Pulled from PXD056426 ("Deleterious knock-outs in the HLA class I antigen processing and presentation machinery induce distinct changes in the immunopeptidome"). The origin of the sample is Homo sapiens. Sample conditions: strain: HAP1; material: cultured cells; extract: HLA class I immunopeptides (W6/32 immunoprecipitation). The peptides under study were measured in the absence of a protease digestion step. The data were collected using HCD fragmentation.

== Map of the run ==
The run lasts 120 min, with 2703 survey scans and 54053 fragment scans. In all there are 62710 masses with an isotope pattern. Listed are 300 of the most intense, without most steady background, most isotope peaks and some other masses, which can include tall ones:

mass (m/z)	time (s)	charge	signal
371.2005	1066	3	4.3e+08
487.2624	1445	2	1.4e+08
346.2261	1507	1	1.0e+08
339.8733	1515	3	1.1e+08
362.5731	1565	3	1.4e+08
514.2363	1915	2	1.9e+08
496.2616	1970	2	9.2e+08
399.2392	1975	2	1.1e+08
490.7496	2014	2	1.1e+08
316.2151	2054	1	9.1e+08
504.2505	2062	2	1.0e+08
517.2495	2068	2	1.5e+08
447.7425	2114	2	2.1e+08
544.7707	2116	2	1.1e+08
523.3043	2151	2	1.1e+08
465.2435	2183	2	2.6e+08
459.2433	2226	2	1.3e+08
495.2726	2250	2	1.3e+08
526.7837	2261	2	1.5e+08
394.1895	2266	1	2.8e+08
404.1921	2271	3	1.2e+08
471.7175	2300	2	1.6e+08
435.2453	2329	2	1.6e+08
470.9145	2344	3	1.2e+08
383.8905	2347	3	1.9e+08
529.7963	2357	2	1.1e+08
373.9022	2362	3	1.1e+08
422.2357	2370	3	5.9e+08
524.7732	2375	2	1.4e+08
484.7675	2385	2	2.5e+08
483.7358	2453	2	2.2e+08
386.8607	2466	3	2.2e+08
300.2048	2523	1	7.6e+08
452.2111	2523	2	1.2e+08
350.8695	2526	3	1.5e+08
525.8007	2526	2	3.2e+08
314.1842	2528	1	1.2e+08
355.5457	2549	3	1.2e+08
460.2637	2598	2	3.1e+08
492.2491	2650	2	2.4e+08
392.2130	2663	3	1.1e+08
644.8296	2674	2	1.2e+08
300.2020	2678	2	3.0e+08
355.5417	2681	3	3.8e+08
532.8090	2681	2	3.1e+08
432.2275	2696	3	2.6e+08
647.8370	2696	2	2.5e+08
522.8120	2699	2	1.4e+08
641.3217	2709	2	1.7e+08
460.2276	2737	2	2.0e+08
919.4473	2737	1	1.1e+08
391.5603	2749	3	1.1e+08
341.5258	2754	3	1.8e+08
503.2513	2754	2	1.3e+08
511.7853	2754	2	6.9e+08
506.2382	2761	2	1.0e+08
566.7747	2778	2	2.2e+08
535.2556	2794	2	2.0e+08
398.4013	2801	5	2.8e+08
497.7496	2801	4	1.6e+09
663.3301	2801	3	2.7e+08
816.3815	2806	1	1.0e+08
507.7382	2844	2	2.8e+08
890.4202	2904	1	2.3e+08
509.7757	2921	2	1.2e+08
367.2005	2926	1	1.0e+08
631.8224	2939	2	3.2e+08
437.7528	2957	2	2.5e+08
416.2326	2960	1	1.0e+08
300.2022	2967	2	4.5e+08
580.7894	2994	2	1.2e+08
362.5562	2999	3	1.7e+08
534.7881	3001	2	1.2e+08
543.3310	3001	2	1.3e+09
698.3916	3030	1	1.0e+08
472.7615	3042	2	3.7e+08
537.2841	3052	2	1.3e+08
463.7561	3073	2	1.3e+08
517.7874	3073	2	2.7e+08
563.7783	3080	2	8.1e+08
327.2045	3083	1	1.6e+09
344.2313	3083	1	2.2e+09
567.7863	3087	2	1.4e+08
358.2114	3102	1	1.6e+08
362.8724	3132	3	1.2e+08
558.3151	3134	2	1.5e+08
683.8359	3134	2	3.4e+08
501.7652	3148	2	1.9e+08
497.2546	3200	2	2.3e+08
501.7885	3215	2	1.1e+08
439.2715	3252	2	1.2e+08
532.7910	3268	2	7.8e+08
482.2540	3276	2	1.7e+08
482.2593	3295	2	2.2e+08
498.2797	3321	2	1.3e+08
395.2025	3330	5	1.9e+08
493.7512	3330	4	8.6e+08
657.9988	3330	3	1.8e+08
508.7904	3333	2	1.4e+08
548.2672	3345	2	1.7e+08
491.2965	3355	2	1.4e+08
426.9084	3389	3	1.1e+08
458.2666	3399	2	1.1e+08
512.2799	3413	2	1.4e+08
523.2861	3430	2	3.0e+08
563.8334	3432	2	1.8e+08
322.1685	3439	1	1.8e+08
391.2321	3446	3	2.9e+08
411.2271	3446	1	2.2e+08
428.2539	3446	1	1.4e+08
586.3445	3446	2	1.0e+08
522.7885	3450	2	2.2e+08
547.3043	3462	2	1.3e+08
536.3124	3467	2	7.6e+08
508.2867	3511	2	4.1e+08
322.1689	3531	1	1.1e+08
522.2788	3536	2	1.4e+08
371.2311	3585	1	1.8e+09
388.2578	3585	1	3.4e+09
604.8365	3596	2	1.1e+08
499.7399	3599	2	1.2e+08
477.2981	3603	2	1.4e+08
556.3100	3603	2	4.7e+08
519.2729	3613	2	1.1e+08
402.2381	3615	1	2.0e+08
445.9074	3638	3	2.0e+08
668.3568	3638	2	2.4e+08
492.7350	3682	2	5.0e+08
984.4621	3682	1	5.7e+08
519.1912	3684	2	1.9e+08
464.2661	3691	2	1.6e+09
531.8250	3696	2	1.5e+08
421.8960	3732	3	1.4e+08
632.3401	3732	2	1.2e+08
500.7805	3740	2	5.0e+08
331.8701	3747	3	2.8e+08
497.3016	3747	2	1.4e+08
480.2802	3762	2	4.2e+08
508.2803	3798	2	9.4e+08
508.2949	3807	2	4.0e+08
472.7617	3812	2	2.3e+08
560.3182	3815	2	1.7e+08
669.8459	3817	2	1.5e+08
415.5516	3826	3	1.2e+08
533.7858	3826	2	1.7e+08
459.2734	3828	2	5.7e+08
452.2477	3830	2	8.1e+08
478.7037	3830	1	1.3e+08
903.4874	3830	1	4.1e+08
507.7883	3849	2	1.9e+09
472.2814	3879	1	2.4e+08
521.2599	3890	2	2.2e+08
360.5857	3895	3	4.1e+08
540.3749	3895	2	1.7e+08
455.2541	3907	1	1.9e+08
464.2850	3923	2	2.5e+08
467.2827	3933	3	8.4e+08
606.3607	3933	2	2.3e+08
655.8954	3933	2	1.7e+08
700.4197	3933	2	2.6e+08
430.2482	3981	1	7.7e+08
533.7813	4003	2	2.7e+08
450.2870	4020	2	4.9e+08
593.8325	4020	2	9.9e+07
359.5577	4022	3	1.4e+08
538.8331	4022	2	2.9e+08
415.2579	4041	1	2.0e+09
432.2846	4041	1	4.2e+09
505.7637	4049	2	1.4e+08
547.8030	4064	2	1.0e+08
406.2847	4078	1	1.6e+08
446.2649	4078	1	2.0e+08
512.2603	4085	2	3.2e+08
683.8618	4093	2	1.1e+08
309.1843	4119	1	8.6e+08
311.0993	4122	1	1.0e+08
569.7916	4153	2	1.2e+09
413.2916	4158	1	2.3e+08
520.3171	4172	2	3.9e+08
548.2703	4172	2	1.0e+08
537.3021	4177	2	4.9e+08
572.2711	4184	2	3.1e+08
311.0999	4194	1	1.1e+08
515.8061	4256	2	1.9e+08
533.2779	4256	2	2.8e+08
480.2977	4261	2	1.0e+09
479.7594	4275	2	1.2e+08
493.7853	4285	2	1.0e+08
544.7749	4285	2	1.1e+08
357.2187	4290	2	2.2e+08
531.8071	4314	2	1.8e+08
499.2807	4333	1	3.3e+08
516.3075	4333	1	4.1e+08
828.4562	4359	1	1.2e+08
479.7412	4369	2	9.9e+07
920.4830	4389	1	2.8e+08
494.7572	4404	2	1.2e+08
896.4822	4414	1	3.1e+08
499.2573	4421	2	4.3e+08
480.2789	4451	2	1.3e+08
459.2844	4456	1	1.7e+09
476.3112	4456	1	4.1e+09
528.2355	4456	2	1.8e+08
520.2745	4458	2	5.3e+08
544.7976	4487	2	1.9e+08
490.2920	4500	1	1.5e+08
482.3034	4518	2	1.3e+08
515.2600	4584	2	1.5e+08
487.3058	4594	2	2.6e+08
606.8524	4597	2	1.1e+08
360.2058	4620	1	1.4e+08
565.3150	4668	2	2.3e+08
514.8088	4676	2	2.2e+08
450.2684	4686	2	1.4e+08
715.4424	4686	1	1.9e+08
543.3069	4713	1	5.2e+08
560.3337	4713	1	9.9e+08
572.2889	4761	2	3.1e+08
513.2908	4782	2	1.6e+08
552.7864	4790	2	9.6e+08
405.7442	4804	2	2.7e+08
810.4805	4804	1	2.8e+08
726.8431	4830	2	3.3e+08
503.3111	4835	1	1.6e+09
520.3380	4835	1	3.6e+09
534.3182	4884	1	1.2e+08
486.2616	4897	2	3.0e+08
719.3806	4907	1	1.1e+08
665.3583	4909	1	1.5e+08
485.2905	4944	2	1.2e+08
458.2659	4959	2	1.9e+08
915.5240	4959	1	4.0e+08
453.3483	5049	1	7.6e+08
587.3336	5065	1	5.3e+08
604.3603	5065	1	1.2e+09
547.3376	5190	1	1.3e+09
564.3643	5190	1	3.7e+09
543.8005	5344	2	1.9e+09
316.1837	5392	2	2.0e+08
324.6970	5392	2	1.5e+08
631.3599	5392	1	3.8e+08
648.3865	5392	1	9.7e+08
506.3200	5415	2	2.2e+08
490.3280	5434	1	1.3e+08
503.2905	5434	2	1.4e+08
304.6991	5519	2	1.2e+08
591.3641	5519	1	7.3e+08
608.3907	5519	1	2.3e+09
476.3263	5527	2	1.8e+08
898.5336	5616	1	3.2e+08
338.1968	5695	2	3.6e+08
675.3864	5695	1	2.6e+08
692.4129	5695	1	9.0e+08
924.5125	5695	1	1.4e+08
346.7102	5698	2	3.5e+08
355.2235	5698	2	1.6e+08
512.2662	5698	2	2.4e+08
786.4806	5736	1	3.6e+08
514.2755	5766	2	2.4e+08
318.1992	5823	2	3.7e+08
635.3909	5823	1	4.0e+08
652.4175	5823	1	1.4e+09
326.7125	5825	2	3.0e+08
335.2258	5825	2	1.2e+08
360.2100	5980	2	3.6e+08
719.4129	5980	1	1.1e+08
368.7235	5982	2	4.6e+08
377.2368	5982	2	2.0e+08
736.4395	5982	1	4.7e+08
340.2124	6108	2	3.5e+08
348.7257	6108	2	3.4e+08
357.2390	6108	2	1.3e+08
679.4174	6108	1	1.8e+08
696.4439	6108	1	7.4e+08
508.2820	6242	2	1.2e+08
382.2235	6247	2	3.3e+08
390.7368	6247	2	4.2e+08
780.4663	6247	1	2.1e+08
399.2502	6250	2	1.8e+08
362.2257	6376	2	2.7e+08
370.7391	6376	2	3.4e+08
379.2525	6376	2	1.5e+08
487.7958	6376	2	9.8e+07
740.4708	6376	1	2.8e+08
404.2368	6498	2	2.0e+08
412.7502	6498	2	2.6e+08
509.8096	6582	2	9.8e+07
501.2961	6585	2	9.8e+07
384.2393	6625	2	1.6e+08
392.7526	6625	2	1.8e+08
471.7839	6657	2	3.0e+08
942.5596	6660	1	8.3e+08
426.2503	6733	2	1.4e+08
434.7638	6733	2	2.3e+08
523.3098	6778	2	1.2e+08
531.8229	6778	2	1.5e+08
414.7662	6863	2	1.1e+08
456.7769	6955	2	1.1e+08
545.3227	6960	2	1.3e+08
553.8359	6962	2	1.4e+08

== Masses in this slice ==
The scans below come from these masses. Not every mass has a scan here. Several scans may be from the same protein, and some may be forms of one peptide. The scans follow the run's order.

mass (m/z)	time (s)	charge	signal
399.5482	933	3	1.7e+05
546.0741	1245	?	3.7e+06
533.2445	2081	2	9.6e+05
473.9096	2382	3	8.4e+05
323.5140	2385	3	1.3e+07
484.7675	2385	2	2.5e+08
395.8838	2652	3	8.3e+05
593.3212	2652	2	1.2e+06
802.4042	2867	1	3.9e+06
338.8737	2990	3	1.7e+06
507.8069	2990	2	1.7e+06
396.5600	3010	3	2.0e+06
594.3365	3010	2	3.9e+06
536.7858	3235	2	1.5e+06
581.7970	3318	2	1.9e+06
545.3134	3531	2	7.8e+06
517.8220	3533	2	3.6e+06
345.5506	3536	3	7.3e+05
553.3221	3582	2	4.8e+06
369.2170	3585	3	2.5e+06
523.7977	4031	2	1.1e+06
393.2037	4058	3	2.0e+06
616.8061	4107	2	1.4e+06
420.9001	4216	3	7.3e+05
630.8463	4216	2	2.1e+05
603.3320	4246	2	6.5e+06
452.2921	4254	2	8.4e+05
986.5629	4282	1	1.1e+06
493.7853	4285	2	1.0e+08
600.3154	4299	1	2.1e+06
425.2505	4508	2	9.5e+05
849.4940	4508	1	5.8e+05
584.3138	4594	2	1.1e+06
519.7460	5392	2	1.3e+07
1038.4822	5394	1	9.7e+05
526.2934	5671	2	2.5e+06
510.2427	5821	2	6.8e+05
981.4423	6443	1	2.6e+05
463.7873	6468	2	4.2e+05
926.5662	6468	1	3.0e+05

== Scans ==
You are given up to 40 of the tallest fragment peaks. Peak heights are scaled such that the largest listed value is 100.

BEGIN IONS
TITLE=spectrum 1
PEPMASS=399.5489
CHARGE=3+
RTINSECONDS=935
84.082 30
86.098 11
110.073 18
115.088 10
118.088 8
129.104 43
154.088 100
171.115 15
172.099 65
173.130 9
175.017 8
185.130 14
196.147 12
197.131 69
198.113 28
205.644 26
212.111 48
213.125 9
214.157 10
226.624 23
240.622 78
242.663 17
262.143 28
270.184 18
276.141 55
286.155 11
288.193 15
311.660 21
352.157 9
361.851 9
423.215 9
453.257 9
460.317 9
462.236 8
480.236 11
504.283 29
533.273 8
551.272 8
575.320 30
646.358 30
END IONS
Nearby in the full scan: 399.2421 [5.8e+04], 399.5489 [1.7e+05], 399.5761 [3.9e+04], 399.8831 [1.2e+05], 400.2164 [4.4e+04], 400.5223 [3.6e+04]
Leading candidate: REHGAAASERL - 0.99
Fragment matches: 86.098 [L/I immonium] | 110.073 [H immonium] | 212.111 [b3++] | 240.622 [b4++] | 276.141 [b5++] | 286.155 [b2] | 311.660 [b6++] | 423.215 [b3] | 480.236 [b4] | 504.283 [y4] | 533.273 [b10++] | 551.272 [b5] | 575.320 [y5] | 646.358 [y6]

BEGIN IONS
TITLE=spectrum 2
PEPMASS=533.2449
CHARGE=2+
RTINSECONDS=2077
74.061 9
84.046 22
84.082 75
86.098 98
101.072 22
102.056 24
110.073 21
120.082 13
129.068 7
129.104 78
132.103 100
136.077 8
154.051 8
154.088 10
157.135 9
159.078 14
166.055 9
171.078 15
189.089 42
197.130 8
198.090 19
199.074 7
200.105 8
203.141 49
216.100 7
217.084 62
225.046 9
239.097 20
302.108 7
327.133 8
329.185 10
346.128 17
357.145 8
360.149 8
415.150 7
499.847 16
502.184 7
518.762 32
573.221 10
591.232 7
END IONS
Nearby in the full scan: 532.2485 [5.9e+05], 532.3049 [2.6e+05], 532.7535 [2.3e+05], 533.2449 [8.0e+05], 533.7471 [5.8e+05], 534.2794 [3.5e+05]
Leading candidate: SEESSAQGSAL - 0.99
Fragment matches: 84.046 [E-H2O immonium] | 86.098 [L/I immonium] | 101.072 [Q immonium] | 102.056 [E immonium] | 132.103 [y1] | 159.078 [int(SA)] | 189.089 [a2] | 198.090 [int(GSA-H2O)] | 199.074 [b2-H2O] | 200.105 [int(AQ)] | 203.141 [y2] | 216.100 [int(GSA)] | 217.084 [b2] | 329.185 [y4-H2O] | 346.128 [b3] | 415.150 [b4-H2O] | 502.184 [b5-H2O] | 573.221 [b6-H2O] | 591.232 [b6]

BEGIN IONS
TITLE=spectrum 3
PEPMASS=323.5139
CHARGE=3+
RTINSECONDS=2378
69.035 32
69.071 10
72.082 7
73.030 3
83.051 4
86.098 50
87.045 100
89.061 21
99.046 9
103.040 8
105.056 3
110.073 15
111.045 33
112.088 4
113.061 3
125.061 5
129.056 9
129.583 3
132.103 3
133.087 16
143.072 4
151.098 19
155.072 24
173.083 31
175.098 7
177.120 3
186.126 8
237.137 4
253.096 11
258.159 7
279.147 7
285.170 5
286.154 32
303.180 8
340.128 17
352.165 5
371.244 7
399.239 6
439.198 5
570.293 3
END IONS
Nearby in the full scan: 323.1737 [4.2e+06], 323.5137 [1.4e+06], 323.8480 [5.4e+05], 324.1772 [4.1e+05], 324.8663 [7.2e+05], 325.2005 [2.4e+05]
Leading candidate: REISDHVL - 0.90
Fragment matches: 72.082 [V immonium] | 86.098 [L/I immonium] | 110.073 [H immonium] | 112.088 [R-NH3 immonium] | 132.103 [y1] | 258.159 [a2] | 286.154 [b2] | 340.128 [int(SDH)] | 352.165 [int(DHV)] | 371.244 [a3] | 399.239 [b3] | 439.198 [int(SDHV)] | 570.293 [y5]

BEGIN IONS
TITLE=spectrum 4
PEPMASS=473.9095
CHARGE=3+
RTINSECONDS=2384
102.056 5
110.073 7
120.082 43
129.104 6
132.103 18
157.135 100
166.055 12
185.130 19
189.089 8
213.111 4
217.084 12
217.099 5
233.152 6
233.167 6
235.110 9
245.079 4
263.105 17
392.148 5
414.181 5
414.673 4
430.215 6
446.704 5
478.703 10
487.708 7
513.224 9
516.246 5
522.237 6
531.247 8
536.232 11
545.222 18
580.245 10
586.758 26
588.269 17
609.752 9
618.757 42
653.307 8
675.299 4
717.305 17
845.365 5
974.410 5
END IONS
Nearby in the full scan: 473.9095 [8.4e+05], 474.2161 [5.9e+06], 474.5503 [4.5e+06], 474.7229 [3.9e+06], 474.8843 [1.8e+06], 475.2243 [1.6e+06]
Leading candidate: REHLGHESDNLL - 0.90
Fragment matches: 102.056 [E immonium] | 110.073 [H immonium] | 132.103 [y1] | 430.215 [b7++] | 522.237 [b9-H2O++] | 531.247 [b9++] | 588.269 [b10++]

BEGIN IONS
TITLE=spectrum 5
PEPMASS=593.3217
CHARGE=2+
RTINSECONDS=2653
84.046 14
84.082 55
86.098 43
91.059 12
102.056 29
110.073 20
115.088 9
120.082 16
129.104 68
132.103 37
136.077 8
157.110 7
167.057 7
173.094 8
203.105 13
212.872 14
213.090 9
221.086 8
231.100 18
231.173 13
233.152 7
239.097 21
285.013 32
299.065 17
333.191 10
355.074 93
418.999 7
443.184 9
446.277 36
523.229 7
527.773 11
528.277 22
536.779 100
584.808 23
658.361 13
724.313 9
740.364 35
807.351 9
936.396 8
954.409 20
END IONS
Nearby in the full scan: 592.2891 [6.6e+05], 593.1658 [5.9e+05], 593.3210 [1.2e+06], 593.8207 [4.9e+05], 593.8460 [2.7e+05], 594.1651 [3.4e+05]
Leading candidate: RELEPDASRL - 0.90
Fragment matches: 84.046 [E-H2O immonium] | 86.098 [L/I immonium] | 102.056 [E immonium] | 132.103 [y1] | 446.277 [y4] | 527.773 [b9++] | 584.808 [precursor-NH3++] | 658.361 [y6] | 740.364 [b6]

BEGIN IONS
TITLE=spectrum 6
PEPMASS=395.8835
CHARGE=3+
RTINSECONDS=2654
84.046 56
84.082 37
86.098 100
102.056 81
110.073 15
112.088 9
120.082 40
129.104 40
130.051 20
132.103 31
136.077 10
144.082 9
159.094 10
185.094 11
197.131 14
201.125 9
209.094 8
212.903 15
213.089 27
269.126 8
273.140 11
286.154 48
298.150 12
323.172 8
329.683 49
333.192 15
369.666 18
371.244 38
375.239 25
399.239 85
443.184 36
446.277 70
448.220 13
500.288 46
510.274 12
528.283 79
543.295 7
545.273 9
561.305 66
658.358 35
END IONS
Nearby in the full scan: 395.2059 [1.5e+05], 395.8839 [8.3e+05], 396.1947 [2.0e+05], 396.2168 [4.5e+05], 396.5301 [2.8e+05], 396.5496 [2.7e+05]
The same neutral mass as scan 5, in a different charge state and at about the same time. Recurring here: that scan's y1, y4 and y6.
Leading candidate: RELEPDASRL - 0.99
Fragment matches: 84.046 [E-H2O immonium] | 86.098 [L/I immonium] | 102.056 [E immonium] | 112.088 [R-NH3 immonium] | 132.103 [y1] | 185.094 [int(PD-CO)] | 213.089 [int(PD)] | 269.126 [b2-NH3] | 286.154 [b2] | 329.683 [y6++] | 371.244 [a3] | 375.239 [y3] | 399.239 [b3] | 446.277 [y4] | 500.288 [a4] | 510.274 [b4-H2O] | 528.283 [b4] | 543.295 [y5-H2O] | 561.305 [y5] | 658.358 [y6]

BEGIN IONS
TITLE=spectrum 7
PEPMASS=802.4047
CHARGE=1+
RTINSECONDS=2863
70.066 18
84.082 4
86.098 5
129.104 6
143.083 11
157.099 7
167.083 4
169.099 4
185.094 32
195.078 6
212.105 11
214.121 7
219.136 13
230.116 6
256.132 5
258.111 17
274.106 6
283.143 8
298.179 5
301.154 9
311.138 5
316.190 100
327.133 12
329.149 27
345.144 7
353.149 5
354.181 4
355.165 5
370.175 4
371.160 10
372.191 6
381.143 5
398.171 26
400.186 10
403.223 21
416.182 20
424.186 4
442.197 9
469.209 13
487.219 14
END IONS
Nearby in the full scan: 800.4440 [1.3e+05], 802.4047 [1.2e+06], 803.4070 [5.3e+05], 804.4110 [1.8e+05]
Leading candidate: AAADASPSL - 0.99
Fragment matches: 70.066 [P immonium] | 86.098 [L/I immonium] | 143.083 [b2] | 157.099 [int(SP-CO)] | 167.083 [int(SP-H2O)] | 185.094 [int(SP)] | 214.121 [b3] | 219.136 [y2] | 256.132 [int(ASP)] | 258.111 [int(AAD)] | 274.106 [int(DAS)] | 298.179 [y3-H2O] | 301.154 [a4] | 311.138 [b4-H2O] | 316.190 [y3] | 329.149 [b4] | 345.144 [int(ADAS)] | 371.160 [int(DASP)] | 372.191 [a5] | 400.186 [b5] | 403.223 [y4] | 469.209 [b6-H2O] | 487.219 [b6]

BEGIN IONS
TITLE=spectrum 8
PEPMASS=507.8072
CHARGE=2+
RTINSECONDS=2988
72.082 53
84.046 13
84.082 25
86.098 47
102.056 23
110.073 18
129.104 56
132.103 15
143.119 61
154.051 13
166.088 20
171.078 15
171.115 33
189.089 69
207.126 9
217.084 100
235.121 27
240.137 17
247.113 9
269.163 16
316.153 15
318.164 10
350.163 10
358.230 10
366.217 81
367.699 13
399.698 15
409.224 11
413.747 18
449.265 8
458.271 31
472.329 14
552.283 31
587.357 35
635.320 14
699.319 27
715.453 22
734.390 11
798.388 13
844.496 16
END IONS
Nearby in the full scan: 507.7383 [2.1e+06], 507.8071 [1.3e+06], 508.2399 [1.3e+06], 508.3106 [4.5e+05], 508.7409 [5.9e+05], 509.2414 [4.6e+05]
Leading candidate: GLEKDVVRV - 0.99
Fragment matches: 72.082 [V immonium] | 84.046 [E-H2O immonium] | 84.082 [K-NH3 immonium] | 86.098 [L/I immonium] | 102.056 [E immonium] | 143.119 [a2] | 171.115 [b2] | 358.230 [y6++] | 413.747 [y7-H2O++] | 449.265 [b8++] | 472.329 [y4] | 587.357 [y5] | 715.453 [y6] | 844.496 [y7]
Likely interfering peptide: SEVM[Oxidation]GEPHL, charge 2, m/z 507.74; its peaks: 132.103 [y1] | 217.084 [b2] | 269.163 [y2] | 316.153 [b3] | 366.217 [y3] | 552.283 [y5] | 699.319 [y6] | 798.388 [y7]

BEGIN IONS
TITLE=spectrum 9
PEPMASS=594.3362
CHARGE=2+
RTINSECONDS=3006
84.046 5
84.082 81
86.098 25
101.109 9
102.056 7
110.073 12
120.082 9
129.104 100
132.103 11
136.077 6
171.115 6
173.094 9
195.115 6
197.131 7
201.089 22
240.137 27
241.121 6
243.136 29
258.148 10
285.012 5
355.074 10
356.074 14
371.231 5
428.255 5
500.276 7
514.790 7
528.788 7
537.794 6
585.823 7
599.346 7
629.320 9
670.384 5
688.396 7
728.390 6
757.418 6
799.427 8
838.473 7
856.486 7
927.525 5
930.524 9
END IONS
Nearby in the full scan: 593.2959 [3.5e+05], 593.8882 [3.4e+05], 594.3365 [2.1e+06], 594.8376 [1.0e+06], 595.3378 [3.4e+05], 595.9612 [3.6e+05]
Leading candidate: KELEEKVAEL - 0.99
Fragment matches: 84.046 [E-H2O immonium] | 84.082 [K-NH3 immonium] | 86.098 [L/I immonium] | 101.109 [a1] | 102.056 [E immonium] | 132.103 [y1] | 240.137 [b2-H2O] | 241.121 [b2-NH3] | 243.136 [y2-H2O] | 258.148 [b2] | 371.231 [b3] | 428.255 [int(EKVA)] | 500.276 [b4] | 528.788 [b9++] | 585.823 [precursor-NH3++] | 629.320 [b5] | 670.384 [y6-H2O] | 688.396 [y6] | 757.418 [b6] | 799.427 [y7-H2O] | 838.473 [b7-H2O] | 856.486 [b7] | 927.525 [b8] | 930.524 [y8]

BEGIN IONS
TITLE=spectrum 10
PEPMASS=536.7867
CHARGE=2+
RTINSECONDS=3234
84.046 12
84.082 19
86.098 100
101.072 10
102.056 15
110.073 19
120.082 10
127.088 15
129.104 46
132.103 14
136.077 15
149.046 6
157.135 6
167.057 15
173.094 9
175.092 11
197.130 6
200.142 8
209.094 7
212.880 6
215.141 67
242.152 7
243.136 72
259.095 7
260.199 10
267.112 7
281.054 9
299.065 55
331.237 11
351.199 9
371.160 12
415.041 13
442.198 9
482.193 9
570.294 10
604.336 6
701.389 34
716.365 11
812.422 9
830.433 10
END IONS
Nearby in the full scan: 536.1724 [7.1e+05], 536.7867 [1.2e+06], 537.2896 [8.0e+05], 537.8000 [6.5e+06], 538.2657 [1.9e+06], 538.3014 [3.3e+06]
Leading candidate: LEEPSADAKL - 0.99
Fragment matches: 84.046 [E-H2O immonium] | 84.082 [K-NH3 immonium] | 86.098 [L/I immonium] | 102.056 [E immonium] | 132.103 [y1] | 200.142 [int(AK)] | 215.141 [a2] | 243.136 [b2] | 259.095 [int(EE)] | 260.199 [y2] | 331.237 [y3] | 351.199 [y7++] | 371.160 [int(PSAD)] | 442.198 [int(PSADA)] | 570.294 [int(PSADAK)] | 604.336 [y6] | 701.389 [y7] | 812.422 [y8-H2O] | 830.433 [y8]

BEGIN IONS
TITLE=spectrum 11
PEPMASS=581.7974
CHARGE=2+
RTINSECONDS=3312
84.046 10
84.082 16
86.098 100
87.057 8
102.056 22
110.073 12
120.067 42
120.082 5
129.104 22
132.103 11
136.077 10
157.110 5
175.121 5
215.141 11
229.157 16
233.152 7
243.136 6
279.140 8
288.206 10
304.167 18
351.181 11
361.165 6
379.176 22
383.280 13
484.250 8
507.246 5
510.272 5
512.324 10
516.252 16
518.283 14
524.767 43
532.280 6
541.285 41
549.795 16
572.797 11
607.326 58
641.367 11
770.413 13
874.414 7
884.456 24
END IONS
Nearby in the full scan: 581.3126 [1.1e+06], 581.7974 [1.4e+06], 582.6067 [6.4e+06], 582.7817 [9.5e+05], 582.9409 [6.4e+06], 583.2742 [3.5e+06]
Leading candidate: RLIEEENM[Oxidation]L - 0.99
Fragment matches: 84.046 [E-H2O immonium] | 86.098 [L/I immonium] | 87.057 [N immonium] | 102.056 [E immonium] | 132.103 [y1] | 215.141 [y2-CH4SO] | 279.140 [y2] | 383.280 [b3] | 507.246 [b8-H2O++] | 512.324 [b4] | 516.252 [b8++] | 549.795 [precursor-CH4SO++] | 572.797 [precursor-H2O++] | 641.367 [b5] | 770.413 [b6] | 884.456 [b7]

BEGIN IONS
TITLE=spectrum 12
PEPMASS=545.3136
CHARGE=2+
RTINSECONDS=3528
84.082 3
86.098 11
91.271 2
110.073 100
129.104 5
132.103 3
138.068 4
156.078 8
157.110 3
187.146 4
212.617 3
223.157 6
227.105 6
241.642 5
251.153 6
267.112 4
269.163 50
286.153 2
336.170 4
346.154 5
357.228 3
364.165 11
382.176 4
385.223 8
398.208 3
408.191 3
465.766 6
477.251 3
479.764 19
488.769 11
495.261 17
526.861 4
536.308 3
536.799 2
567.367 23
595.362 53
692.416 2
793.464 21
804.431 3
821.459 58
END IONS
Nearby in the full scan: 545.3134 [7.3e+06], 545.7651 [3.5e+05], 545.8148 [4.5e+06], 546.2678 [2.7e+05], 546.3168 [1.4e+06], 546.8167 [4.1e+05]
Leading candidate: REVPIPEHI - 0.99
Fragment matches: 86.098 [L/I immonium] | 110.073 [H immonium] | 132.103 [y1] | 227.105 [int(PE)] | 241.642 [b4++] | 251.153 [y2-H2O] | 267.112 [int(EH)] | 269.163 [y2] | 286.153 [b2] | 346.154 [int(PEH-H2O)] | 357.228 [a3] | 364.165 [int(PEH)] | 385.223 [b3] | 398.208 [y3] | 477.251 [y4-H2O] | 479.764 [b8++] | 495.261 [y4] | 536.308 [precursor-H2O++] | 536.799 [precursor-NH3++] | 567.367 [a5] | 595.362 [b5] | 692.416 [b6] | 793.464 [a7] | 804.431 [b7-NH3] | 821.459 [b7]

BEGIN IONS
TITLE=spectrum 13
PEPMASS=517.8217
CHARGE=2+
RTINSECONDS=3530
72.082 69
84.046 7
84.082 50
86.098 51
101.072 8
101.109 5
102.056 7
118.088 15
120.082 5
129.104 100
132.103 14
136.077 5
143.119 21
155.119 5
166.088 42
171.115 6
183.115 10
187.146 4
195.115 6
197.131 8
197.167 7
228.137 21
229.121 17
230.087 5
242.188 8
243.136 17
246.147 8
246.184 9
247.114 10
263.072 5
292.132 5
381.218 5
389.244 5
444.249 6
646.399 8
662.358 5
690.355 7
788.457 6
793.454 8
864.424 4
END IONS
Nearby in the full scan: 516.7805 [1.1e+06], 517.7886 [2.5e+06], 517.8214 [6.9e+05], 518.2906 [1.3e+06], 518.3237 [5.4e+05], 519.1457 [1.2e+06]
Leading candidate: KLYAGLKEL - 0.90
Fragment matches: 84.046 [E-H2O immonium] | 84.082 [K-NH3 immonium] | 86.098 [L/I immonium] | 101.109 [a1] | 102.056 [E immonium] | 132.103 [y1] | 136.077 [Y immonium] | 242.188 [b2] | 243.136 [y2-H2O] | 292.132 [int(YAG)] | 389.244 [y3] | 646.399 [b6] | 793.454 [y7]

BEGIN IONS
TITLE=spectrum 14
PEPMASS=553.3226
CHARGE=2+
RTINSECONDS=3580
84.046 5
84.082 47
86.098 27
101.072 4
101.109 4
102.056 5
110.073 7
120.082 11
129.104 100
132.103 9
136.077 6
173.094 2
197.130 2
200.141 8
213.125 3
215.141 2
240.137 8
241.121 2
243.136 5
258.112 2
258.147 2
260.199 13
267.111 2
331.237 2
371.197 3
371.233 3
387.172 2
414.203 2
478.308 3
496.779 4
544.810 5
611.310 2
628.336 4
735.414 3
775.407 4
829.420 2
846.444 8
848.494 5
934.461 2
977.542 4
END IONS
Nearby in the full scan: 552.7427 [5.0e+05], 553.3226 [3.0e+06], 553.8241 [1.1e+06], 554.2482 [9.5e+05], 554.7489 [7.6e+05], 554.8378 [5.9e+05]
Leading candidate: KELEQFAKL - 0.99
Fragment matches: 84.046 [E-H2O immonium] | 84.082 [K-NH3 immonium] | 86.098 [L/I immonium] | 101.072 [Q immonium] | 101.109 [a1] | 102.056 [E immonium] | 120.082 [F immonium] | 132.103 [y1] | 240.137 [b2-H2O] | 241.121 [b2-NH3] | 258.147 [b2] | 260.199 [y2] | 331.237 [y3] | 371.197 [int(LEQ)] | 371.233 [b3] | 478.308 [y4] | 544.810 [precursor-NH3++] | 611.310 [b5-NH3] | 628.336 [b5] | 735.414 [y6] | 775.407 [b6] | 829.420 [b7-NH3] | 846.444 [b7] | 848.494 [y7] | 977.542 [y8]

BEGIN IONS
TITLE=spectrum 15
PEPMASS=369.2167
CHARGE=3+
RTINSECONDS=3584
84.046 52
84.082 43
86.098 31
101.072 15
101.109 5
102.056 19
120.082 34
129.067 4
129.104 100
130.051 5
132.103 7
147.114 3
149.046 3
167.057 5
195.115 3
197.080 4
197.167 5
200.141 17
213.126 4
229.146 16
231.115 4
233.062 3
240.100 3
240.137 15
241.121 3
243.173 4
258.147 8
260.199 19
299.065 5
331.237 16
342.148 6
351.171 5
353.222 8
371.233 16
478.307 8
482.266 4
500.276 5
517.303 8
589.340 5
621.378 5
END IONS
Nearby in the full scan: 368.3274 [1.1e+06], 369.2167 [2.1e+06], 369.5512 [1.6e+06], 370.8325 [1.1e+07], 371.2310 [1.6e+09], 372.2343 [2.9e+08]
The same neutral mass as scan 14, in a different charge state and at about the same time. The peaks in common include scan 14's b2, b3, y1, y2, y3 and y4.
Leading candidate: KELEQFAKL - 0.99
Fragment matches: 84.046 [E-H2O immonium] | 84.082 [K-NH3 immonium] | 86.098 [L/I immonium] | 101.072 [Q immonium] | 101.109 [a1] | 102.056 [E immonium] | 120.082 [F immonium] | 132.103 [y1] | 240.137 [b2-H2O] | 241.121 [b2-NH3] | 243.173 [y2-NH3] | 258.147 [b2] | 260.199 [y2] | 331.237 [y3] | 353.222 [b3-H2O] | 371.233 [b3] | 478.307 [y4] | 482.266 [b4-H2O] | 500.276 [b4] | 589.340 [y5-NH3]

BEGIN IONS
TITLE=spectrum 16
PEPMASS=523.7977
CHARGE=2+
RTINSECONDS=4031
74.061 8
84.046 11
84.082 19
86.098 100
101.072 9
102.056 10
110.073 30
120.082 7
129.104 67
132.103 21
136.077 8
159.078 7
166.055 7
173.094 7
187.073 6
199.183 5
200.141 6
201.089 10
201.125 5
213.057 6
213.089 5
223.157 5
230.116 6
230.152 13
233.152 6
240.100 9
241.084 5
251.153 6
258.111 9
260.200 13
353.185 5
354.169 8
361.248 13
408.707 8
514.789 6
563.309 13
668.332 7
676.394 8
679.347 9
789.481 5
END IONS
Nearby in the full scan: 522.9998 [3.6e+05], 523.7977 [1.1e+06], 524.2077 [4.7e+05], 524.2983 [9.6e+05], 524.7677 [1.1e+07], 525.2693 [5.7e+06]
Leading candidate: QELLSDTKL - 0.99
Fragment matches: 74.061 [T immonium] | 84.046 [E-H2O immonium] | 84.082 [K-NH3 immonium] | 86.098 [L/I immonium] | 101.072 [a1] | 102.056 [E immonium] | 132.103 [y1] | 201.125 [int(LS)] | 230.116 [a2] | 230.152 [int(TK)] | 240.100 [b2-H2O] | 241.084 [b2-NH3] | 258.111 [b2] | 260.200 [y2] | 353.185 [b3-H2O] | 354.169 [b3-NH3] | 361.248 [y3] | 514.789 [precursor-H2O++] | 563.309 [y5] | 668.332 [b6-H2O] | 676.394 [y6] | 789.481 [y7]

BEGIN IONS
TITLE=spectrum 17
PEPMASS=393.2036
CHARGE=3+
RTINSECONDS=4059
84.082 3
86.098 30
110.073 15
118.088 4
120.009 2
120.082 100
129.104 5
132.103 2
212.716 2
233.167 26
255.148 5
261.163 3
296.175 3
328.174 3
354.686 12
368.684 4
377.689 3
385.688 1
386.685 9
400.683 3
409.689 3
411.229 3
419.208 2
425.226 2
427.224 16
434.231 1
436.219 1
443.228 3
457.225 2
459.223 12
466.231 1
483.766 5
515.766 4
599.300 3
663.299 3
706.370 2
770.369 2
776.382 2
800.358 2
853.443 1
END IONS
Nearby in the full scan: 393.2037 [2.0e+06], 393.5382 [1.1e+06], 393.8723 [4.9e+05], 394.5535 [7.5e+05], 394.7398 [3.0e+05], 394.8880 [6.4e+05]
Leading candidate: FLFDRPM[Oxidation]HV - 0.99
Fragment matches: 86.098 [L/I immonium] | 110.073 [H immonium] | 118.088 [y1] | 120.082 [F immonium] | 233.167 [a2] | 255.148 [y2] | 261.163 [b2] | 296.175 [y5-CH4SO++] | 328.174 [y5++] | 385.688 [y6++] | 419.208 [int(FDR)] | 427.224 [y7-CH4SO++] | 459.223 [y7++] | 483.766 [y8-CH4SO++] | 515.766 [y8++] | 706.370 [y6-CH4SO] | 770.369 [y6] | 853.443 [y7-CH4SO]

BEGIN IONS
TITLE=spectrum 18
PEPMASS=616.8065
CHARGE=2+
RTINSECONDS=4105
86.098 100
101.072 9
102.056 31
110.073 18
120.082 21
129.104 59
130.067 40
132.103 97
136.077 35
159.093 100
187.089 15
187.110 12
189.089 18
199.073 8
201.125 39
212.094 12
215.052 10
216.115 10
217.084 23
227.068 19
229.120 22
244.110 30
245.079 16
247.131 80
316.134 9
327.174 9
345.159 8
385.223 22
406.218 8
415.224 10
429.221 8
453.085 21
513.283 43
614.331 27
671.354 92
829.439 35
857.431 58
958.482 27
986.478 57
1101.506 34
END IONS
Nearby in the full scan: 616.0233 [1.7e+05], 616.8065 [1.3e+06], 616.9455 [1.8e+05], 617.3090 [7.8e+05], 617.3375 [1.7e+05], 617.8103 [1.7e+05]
Leading candidate: REVQTGWEDL - 0.99
Fragment matches: 86.098 [L/I immonium] | 101.072 [Q immonium] | 102.056 [E immonium] | 132.103 [y1] | 159.093 [W immonium] | 216.115 [int(GW-CO)] | 217.084 [int(ED-CO)] | 227.068 [int(ED-H2O)] | 229.120 [y2-H2O] | 244.110 [int(GW)] | 245.079 [int(ED)] | 247.131 [y2] | 316.134 [int(WE)] | 327.174 [b6-H2O++] | 345.159 [int(TGW)] | 385.223 [b3] | 429.221 [b7++] | 513.283 [b4] | 614.331 [b5] | 671.354 [b6] | 829.439 [a7] | 857.431 [b7] | 958.482 [a8] | 986.478 [b8] | 1101.506 [b9]

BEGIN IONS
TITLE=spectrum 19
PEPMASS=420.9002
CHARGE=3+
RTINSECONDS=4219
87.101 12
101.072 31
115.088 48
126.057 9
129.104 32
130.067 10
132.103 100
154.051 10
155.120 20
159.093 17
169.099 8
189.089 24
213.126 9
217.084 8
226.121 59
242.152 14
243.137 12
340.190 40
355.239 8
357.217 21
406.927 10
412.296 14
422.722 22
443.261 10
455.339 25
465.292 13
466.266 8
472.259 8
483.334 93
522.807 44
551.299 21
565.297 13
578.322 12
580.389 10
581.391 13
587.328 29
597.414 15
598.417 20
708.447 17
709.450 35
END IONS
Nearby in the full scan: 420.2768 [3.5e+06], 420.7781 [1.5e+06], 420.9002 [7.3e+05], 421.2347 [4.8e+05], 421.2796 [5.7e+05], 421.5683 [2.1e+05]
Leading candidate: SEDRTVRVWL - 0.99
Fragment matches: 132.103 [y1] | 159.093 [W immonium] | 189.089 [a2] | 217.084 [b2] | 422.722 [b7++] | 465.292 [y7++] | 472.259 [b8++] | 522.807 [y8++] | 565.297 [b9++] | 578.322 [y9-H2O++] | 587.328 [y9++]

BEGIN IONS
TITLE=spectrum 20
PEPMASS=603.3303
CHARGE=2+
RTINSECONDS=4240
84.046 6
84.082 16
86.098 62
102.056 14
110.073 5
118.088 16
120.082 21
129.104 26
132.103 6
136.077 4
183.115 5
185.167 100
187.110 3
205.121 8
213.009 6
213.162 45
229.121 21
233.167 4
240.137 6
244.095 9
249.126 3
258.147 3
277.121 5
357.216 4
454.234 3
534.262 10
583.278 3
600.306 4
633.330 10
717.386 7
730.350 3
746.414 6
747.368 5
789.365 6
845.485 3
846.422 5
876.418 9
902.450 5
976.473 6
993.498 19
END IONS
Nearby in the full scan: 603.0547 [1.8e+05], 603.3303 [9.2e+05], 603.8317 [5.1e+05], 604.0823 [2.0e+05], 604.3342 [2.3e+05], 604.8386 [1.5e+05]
Leading candidate: VLFEKEVNEV - 0.99
Fragment matches: 84.046 [E-H2O immonium] | 84.082 [K-NH3 immonium] | 86.098 [L/I immonium] | 102.056 [E immonium] | 118.088 [y1] | 120.082 [F immonium] | 185.167 [a2] | 213.162 [b2] | 229.121 [y2-H2O] | 240.137 [int(EK-H2O)] | 244.095 [int(NE)] | 249.126 [int(FE-CO)] | 258.147 [int(EK)] | 277.121 [int(FE)] | 357.216 [int(KEV)] | 534.262 [int(FEKE)] | 717.386 [y6] | 746.414 [b6] | 845.485 [b7] | 846.422 [y7] | 976.473 [y8-NH3] | 993.498 [y8]

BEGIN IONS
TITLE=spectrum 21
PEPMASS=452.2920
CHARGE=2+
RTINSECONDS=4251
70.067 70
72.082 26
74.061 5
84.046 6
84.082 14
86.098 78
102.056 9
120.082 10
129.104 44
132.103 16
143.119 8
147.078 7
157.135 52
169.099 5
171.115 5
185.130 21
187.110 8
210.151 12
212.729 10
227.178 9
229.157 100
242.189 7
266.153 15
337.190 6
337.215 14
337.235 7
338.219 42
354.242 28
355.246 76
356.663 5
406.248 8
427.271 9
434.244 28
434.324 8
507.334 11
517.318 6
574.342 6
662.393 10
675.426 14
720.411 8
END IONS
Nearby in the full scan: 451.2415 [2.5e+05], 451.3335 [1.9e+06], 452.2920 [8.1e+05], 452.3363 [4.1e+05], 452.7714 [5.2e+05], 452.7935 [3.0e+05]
Leading candidate: KLPPAPAPL - 0.99
Fragment matches: 70.067 [P immonium] | 84.082 [K-NH3 immonium] | 86.098 [L/I immonium] | 132.103 [y1] | 169.099 [int(PA)] | 229.157 [y2] | 242.189 [b2] | 266.153 [int(PPA)] | 337.190 [int(PAPA)] | 338.219 [b7++] | 434.244 [int(PPAPA)] | 507.334 [b5] | 662.393 [y7] | 675.426 [b7]

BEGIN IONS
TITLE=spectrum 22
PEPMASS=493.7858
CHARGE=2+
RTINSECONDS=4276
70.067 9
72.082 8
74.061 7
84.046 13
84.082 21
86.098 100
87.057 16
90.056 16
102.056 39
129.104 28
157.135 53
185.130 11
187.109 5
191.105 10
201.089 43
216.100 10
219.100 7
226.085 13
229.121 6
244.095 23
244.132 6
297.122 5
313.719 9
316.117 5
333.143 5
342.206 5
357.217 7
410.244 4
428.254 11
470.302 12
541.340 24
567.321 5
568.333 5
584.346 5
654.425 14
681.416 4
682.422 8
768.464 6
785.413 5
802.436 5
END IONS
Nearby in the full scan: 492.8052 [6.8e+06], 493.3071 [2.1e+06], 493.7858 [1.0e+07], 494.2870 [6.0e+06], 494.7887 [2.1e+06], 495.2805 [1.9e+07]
Leading candidate: ALKDLINEA - 0.99
Fragment matches: 84.046 [E-H2O immonium] | 84.082 [K-NH3 immonium] | 86.098 [L/I immonium] | 87.057 [N immonium] | 90.056 [y1] | 102.056 [E immonium] | 157.135 [a2] | 185.130 [b2] | 201.089 [y2-H2O] | 216.100 [int(NE-CO)] | 219.100 [y2] | 226.085 [int(NE-H2O)] | 229.121 [int(DL)] | 244.095 [int(NE)] | 244.132 [int(KD)] | 316.117 [y3-NH3] | 333.143 [y3] | 342.206 [int(DLI)] | 357.217 [int(LKD)] | 410.244 [b4-H2O] | 428.254 [b4] | 470.302 [int(LKDL)] | 541.340 [b5] | 654.425 [b6] | 768.464 [b7] | 785.413 [y7-NH3] | 802.436 [y7]

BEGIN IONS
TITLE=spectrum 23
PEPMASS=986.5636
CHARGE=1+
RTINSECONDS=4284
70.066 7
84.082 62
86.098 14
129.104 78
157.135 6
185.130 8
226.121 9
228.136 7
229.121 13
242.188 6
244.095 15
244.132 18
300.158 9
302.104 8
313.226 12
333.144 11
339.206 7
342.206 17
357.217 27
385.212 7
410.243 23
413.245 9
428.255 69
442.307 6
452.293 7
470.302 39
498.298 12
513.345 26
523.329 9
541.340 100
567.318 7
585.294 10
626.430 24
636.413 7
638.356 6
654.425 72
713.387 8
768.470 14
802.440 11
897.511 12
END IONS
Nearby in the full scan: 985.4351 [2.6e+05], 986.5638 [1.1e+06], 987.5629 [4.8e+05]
Same neutral mass as scan 22, in a different charge state and at about the same time. Recurring here: that scan's b2, b4, b5, b6, b7, y3 and y7.
Leading candidate: ALKDLINEA - 0.99
Fragment matches: 84.082 [K-NH3 immonium] | 86.098 [L/I immonium] | 157.135 [a2] | 185.130 [b2] | 228.136 [int(IN)] | 229.121 [int(DL)] | 242.188 [int(LK)] | 244.095 [int(NE)] | 244.132 [int(KD)] | 313.226 [b3] | 333.144 [y3] | 342.206 [int(DLI)] | 357.217 [int(LKD)] | 410.243 [b4-H2O] | 428.255 [b4] | 470.302 [int(LKDL)] | 513.345 [a5] | 523.329 [b5-H2O] | 541.340 [b5] | 626.430 [a6] | 636.413 [b6-H2O] | 654.425 [b6] | 768.470 [b7] | 802.440 [y7] | 897.511 [b8]

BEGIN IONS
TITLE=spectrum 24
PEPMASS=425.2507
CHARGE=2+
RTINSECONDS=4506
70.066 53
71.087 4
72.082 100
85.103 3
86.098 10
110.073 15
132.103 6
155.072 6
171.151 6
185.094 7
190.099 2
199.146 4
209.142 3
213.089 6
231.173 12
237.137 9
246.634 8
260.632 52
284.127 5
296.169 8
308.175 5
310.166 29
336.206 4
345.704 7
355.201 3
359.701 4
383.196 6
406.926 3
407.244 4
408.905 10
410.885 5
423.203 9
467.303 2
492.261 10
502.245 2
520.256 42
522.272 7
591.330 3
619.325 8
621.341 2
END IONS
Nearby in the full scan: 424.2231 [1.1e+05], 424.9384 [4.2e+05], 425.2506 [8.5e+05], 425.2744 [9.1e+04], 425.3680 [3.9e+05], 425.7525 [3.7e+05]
Leading candidate: PDAVHVVL - 0.98
Fragment matches: 70.066 [P immonium] | 72.082 [V immonium] | 86.098 [L/I immonium] | 110.073 [H immonium] | 132.103 [y1] | 171.151 [int(VV-CO)] | 185.094 [a2] | 199.146 [int(VV)] | 209.142 [int(VH-CO)] | 213.089 [b2] | 231.173 [y2] | 237.137 [int(VH)] | 260.632 [b5++] | 284.127 [b3] | 308.175 [int(AVH)] | 310.166 [b6++] | 336.206 [int(VHV)] | 355.201 [a4] | 359.701 [b7++] | 383.196 [b4] | 407.244 [int(AVHV)] | 423.203 [int(DAVH)] | 467.303 [y4] | 492.261 [a5] | 502.245 [b5-H2O] | 520.256 [b5] | 591.330 [a6] | 619.325 [b6]

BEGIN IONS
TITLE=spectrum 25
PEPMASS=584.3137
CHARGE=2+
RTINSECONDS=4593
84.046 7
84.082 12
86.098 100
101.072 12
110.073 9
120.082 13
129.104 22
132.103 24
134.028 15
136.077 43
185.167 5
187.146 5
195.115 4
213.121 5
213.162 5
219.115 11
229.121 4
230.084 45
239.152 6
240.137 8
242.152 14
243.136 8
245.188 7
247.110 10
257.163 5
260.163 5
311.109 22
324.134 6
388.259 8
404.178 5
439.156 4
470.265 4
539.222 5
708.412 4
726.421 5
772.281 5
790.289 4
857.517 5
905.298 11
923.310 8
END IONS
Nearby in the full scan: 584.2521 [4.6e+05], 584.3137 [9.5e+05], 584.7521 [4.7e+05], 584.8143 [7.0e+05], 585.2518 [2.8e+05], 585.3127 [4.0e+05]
Leading candidate: YM[Oxidation]LDLQKQL - 0.99
Fragment matches: 84.046 [Q-NH3 immonium] | 84.082 [K-NH3 immonium] | 86.098 [L/I immonium] | 101.072 [Q immonium] | 132.103 [y1] | 136.077 [Y immonium] | 229.121 [int(LD)] | 242.152 [y2-H2O] | 243.136 [y2-NH3] | 247.110 [b2-CH4SO] | 257.163 [int(QK)] | 260.163 [y2] | 311.109 [b2] | 388.259 [y3] | 470.265 [int(LDLQ)] | 539.222 [b4] | 726.421 [y6-H2O] | 857.517 [y7]

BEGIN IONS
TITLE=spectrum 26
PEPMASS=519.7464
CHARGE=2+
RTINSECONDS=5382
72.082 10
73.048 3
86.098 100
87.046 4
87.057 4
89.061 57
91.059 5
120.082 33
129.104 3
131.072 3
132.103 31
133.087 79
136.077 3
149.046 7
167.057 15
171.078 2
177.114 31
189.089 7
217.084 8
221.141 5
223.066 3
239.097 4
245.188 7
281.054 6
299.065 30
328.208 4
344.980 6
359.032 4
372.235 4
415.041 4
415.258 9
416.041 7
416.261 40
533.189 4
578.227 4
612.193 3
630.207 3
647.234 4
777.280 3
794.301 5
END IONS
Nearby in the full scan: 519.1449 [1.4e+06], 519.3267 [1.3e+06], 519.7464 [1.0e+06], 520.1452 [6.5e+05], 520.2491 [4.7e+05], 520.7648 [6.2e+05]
Leading candidate: SESNDNFLL - 0.99
Fragment matches: 86.098 [L/I immonium] | 87.057 [N immonium] | 120.082 [F immonium] | 132.103 [y1] | 189.089 [a2] | 217.084 [b2] | 245.188 [y2] | 533.189 [b5] | 630.207 [b6-NH3] | 647.234 [b6] | 777.280 [b7-NH3] | 794.301 [b7]

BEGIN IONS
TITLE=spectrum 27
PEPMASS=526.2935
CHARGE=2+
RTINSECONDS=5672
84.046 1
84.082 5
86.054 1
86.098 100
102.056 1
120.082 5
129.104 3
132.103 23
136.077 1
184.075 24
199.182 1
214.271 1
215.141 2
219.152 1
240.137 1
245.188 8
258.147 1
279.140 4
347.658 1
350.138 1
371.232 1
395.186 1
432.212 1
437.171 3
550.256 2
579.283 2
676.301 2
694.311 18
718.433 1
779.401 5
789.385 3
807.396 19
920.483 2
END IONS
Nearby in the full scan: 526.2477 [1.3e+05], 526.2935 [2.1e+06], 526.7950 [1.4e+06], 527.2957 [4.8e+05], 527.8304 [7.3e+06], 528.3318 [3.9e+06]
Leading candidate: KESSFDIIL - 0.99
Fragment matches: 84.046 [E-H2O immonium] | 84.082 [K-NH3 immonium] | 86.098 [L/I immonium] | 102.056 [E immonium] | 120.082 [F immonium] | 132.103 [y1] | 240.137 [b2-H2O] | 245.188 [y2] | 258.147 [b2] | 347.658 [b6++] | 350.138 [int(SFD)] | 432.212 [b4] | 437.171 [int(SSFD)] | 579.283 [b5] | 676.301 [b6-H2O] | 694.311 [b6] | 779.401 [a7] | 789.385 [b7-H2O] | 807.396 [b7] | 920.483 [b8]

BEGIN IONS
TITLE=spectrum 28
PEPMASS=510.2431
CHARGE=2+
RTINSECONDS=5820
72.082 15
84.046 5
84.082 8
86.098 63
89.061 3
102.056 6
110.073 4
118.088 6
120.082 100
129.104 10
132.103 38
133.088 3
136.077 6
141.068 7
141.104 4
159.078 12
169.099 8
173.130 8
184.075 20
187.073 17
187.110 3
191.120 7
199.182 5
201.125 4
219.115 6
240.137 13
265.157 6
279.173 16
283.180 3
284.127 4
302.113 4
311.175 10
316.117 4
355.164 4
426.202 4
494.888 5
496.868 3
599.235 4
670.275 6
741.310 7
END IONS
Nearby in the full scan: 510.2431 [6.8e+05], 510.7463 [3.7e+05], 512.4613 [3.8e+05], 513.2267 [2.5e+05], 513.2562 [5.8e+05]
Leading candidate: GEEDPAAAFL - 0.99
Fragment matches: 84.046 [E-H2O immonium] | 86.098 [L/I immonium] | 102.056 [E immonium] | 120.082 [F immonium] | 132.103 [y1] | 141.104 [int(PA-CO)] | 159.078 [a2] | 169.099 [int(PA)] | 187.073 [b2] | 191.120 [int(AF-CO)] | 219.115 [int(AF)] | 240.137 [int(PAA)] | 279.173 [y2] | 284.127 [int(DPA)] | 311.175 [int(PAAA)] | 316.117 [b3] | 355.164 [int(DPAA)] | 599.235 [b6] | 670.275 [b7] | 741.310 [b8]

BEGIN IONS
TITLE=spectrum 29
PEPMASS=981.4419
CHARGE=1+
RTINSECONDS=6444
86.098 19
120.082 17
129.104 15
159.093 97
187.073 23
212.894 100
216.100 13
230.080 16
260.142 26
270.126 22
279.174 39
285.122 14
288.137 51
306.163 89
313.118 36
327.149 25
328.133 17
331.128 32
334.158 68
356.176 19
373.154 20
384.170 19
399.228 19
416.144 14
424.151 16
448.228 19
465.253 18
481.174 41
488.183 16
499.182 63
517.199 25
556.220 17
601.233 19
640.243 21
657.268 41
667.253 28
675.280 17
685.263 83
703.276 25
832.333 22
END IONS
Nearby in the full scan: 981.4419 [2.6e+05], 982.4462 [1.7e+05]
Leading candidate: GEDGGTWFL - 0.99
Fragment matches: 86.098 [L/I immonium] | 120.082 [F immonium] | 159.093 [W immonium] | 187.073 [b2] | 216.100 [int(GGT)] | 230.080 [int(DGG)] | 279.174 [y2] | 331.128 [int(DGGT)] | 416.144 [b5] | 465.253 [y3] | 499.182 [b6-H2O] | 517.199 [b6] | 675.280 [a7] | 685.263 [b7-H2O] | 703.276 [b7] | 832.333 [b8-H2O]

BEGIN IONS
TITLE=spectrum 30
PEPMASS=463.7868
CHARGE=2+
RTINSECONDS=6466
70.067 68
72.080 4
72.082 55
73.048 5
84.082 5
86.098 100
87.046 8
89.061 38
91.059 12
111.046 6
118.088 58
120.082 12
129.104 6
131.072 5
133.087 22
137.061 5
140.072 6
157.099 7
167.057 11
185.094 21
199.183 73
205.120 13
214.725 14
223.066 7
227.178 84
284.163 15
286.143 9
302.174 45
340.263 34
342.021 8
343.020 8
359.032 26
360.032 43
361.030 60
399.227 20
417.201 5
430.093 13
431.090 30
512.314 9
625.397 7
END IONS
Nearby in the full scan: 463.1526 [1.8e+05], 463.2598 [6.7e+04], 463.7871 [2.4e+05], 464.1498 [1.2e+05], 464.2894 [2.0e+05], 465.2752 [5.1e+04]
Leading candidate: ILLIGDPSV - 0.90; alternatively IITSPLPSV - 0.05
More than one sequence is compatible with the scan.
Fragment matches for the first candidate: 70.067 [P immonium] | 72.080 [V immonium] | 86.098 [L/I immonium] | 118.088 [y1] | 157.099 [int(PS-CO)] | 185.094 [int(PS)] | 199.183 [a2] | 205.120 [y2] | 227.178 [b2] | 284.163 [y3-H2O] | 286.143 [int(IGD)] | 302.174 [y3] | 340.263 [b3] | 399.227 [int(LIGD)] | 417.201 [y4] | 625.397 [b6]

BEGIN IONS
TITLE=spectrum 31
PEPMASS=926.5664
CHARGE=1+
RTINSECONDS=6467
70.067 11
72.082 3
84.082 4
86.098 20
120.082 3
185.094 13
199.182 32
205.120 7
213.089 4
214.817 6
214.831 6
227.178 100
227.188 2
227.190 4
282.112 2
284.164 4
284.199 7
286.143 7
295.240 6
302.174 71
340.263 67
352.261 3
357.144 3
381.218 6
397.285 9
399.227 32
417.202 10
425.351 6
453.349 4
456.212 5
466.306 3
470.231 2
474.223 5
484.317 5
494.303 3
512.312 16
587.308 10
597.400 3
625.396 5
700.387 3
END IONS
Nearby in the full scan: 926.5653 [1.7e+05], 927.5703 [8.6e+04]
Same neutral mass as scan 30, in a different charge state and at about the same time. Shared peaks include that scan's b2, b3, b6, y2, y3 and y4.
Leading candidate: ILLIGDPSV - 0.99
Fragment matches: 70.067 [P immonium] | 72.082 [V immonium] | 86.098 [L/I immonium] | 185.094 [int(PS)] | 199.182 [a2] | 205.120 [y2] | 213.089 [int(DP)] | 227.178 [b2] | 284.164 [y3-H2O] | 284.199 [int(LIG)] | 286.143 [int(IGD)] | 302.174 [y3] | 340.263 [b3] | 357.144 [int(GDPS)] | 397.285 [int(LLIG)] | 399.227 [int(LIGD)] | 417.202 [y4] | 425.351 [a4] | 453.349 [b4] | 456.212 [y5-H2O] | 474.223 [y5] | 587.308 [y6] | 597.400 [a6] | 625.396 [b6] | 700.387 [y7]

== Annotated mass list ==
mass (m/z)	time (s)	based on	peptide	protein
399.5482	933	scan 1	REHGAAASERL	RBM27
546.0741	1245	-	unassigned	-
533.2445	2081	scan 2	SEESSAQGSAL	EDRF1
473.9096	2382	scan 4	REHLGHESDNLL	CIAPIN1
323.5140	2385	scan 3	REISDHVL	MCM3
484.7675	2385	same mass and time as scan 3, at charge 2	REISDHVL	MCM3
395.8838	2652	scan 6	RELEPDASRL	DOT1L
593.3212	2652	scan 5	RELEPDASRL	DOT1L
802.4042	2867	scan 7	AAADASPSL	EDRF1
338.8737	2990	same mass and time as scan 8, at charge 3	GLEKDVVRV	POU5F1 (or a close relative)
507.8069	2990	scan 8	GLEKDVVRV	POU5F1 (or a close relative)
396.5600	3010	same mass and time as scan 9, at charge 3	KELEEKVAEL	EPB41L2
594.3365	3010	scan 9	KELEEKVAEL	EPB41L2
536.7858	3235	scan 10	LEEPSADAKL	DOT1L
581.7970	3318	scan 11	RLIEEENM[Oxidation]L	TUBGCP4
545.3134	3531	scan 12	REVPIPEHI	ABCF2
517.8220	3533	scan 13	KLYAGLKEL	SPTBN2
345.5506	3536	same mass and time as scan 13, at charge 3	KLYAGLKEL	SPTBN2
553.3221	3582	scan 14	KELEQFAKL	POU5F1 (or a close relative)
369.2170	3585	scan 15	KELEQFAKL	POU5F1 (or a close relative)
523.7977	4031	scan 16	QELLSDTKL	ABCF2
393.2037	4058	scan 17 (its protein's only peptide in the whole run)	FLFDRPM[Oxidation]HV	MYEF2 (rests on one peptide)
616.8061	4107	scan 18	REVQTGWEDL	SPTBN2
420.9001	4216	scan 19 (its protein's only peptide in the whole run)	SEDRTVRVWL	WDFY2 (rests on one peptide)
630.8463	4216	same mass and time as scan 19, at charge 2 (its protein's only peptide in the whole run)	SEDRTVRVWL	WDFY2 (rests on one peptide)
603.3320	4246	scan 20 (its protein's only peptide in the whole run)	VLFEKEVNEV	NIBAN1 (rests on one peptide)
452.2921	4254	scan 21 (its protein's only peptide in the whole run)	KLPPAPAPL	ATF5 (rests on one peptide)
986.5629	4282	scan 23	ALKDLINEA	PCNA
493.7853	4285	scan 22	ALKDLINEA	PCNA
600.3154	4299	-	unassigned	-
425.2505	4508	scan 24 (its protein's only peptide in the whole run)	PDAVHVVL	GATD1 (rests on one peptide)
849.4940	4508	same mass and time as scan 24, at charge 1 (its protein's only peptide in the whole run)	PDAVHVVL	GATD1 (rests on one peptide)
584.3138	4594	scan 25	YM[Oxidation]LDLQKQL	SH3GLB1
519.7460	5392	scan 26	SESNDNFLL	BBS7
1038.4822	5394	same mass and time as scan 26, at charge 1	SESNDNFLL	BBS7
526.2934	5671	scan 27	KESSFDIIL	CIAPIN1
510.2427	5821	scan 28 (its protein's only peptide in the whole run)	GEEDPAAAFL	CLTA (rests on one peptide)
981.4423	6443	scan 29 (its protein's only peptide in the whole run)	GEDGGTWFL	HSDL2 (rests on one peptide)
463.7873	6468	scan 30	ILLIGDPSV	MCM3
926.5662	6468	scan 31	ILLIGDPSV	MCM3

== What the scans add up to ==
- Scans 2 and 7: 2 peptides of Erythroid differentiation-related factor 1 (EDRF1, Q3B7T1). These scans cover residues 30-40 and 1139-1147 of its 1238 residues.
- Scans 3, 30 and 31: 2 peptides of DNA replication licensing factor MCM3 (MCM3, P25205). These scans cover residues 341-349 and 495-502 of its 808 residues.
- Scans 4 and 27: 2 peptides of Anamorsin (CIAPIN1, Q6FI81). These scans cover residues 56-64 and 144-155 of its 312 residues.
- Scans 5, 6 and 10: 2 peptides of Histone-lysine N-methyltransferase, H3 lysine-79 specific (DOT1L, Q8TEK3). These scans cover residues 681-690 and 1279-1288 of its 1537 residues.
- Scans 8, 14 and 15: 2 peptides of POU domain, class 5, transcription factor 1 (POU5F1, Q01860). These scans cover residues 144-152 and 268-276 of its 360 residues. Each could also come from a close relative.
- Scans 12 and 16: 2 peptides of ATP-binding cassette sub-family F member 2 (ABCF2, Q9UG63). These scans cover residues 98-106 and 134-142 of its 623 residues.
- Scans 13 and 18: 2 peptides of Spectrin beta chain, non-erythrocytic 2 (SPTBN2, O15020). These scans cover residues 1041-1050 and 1674-1682 of its 2390 residues.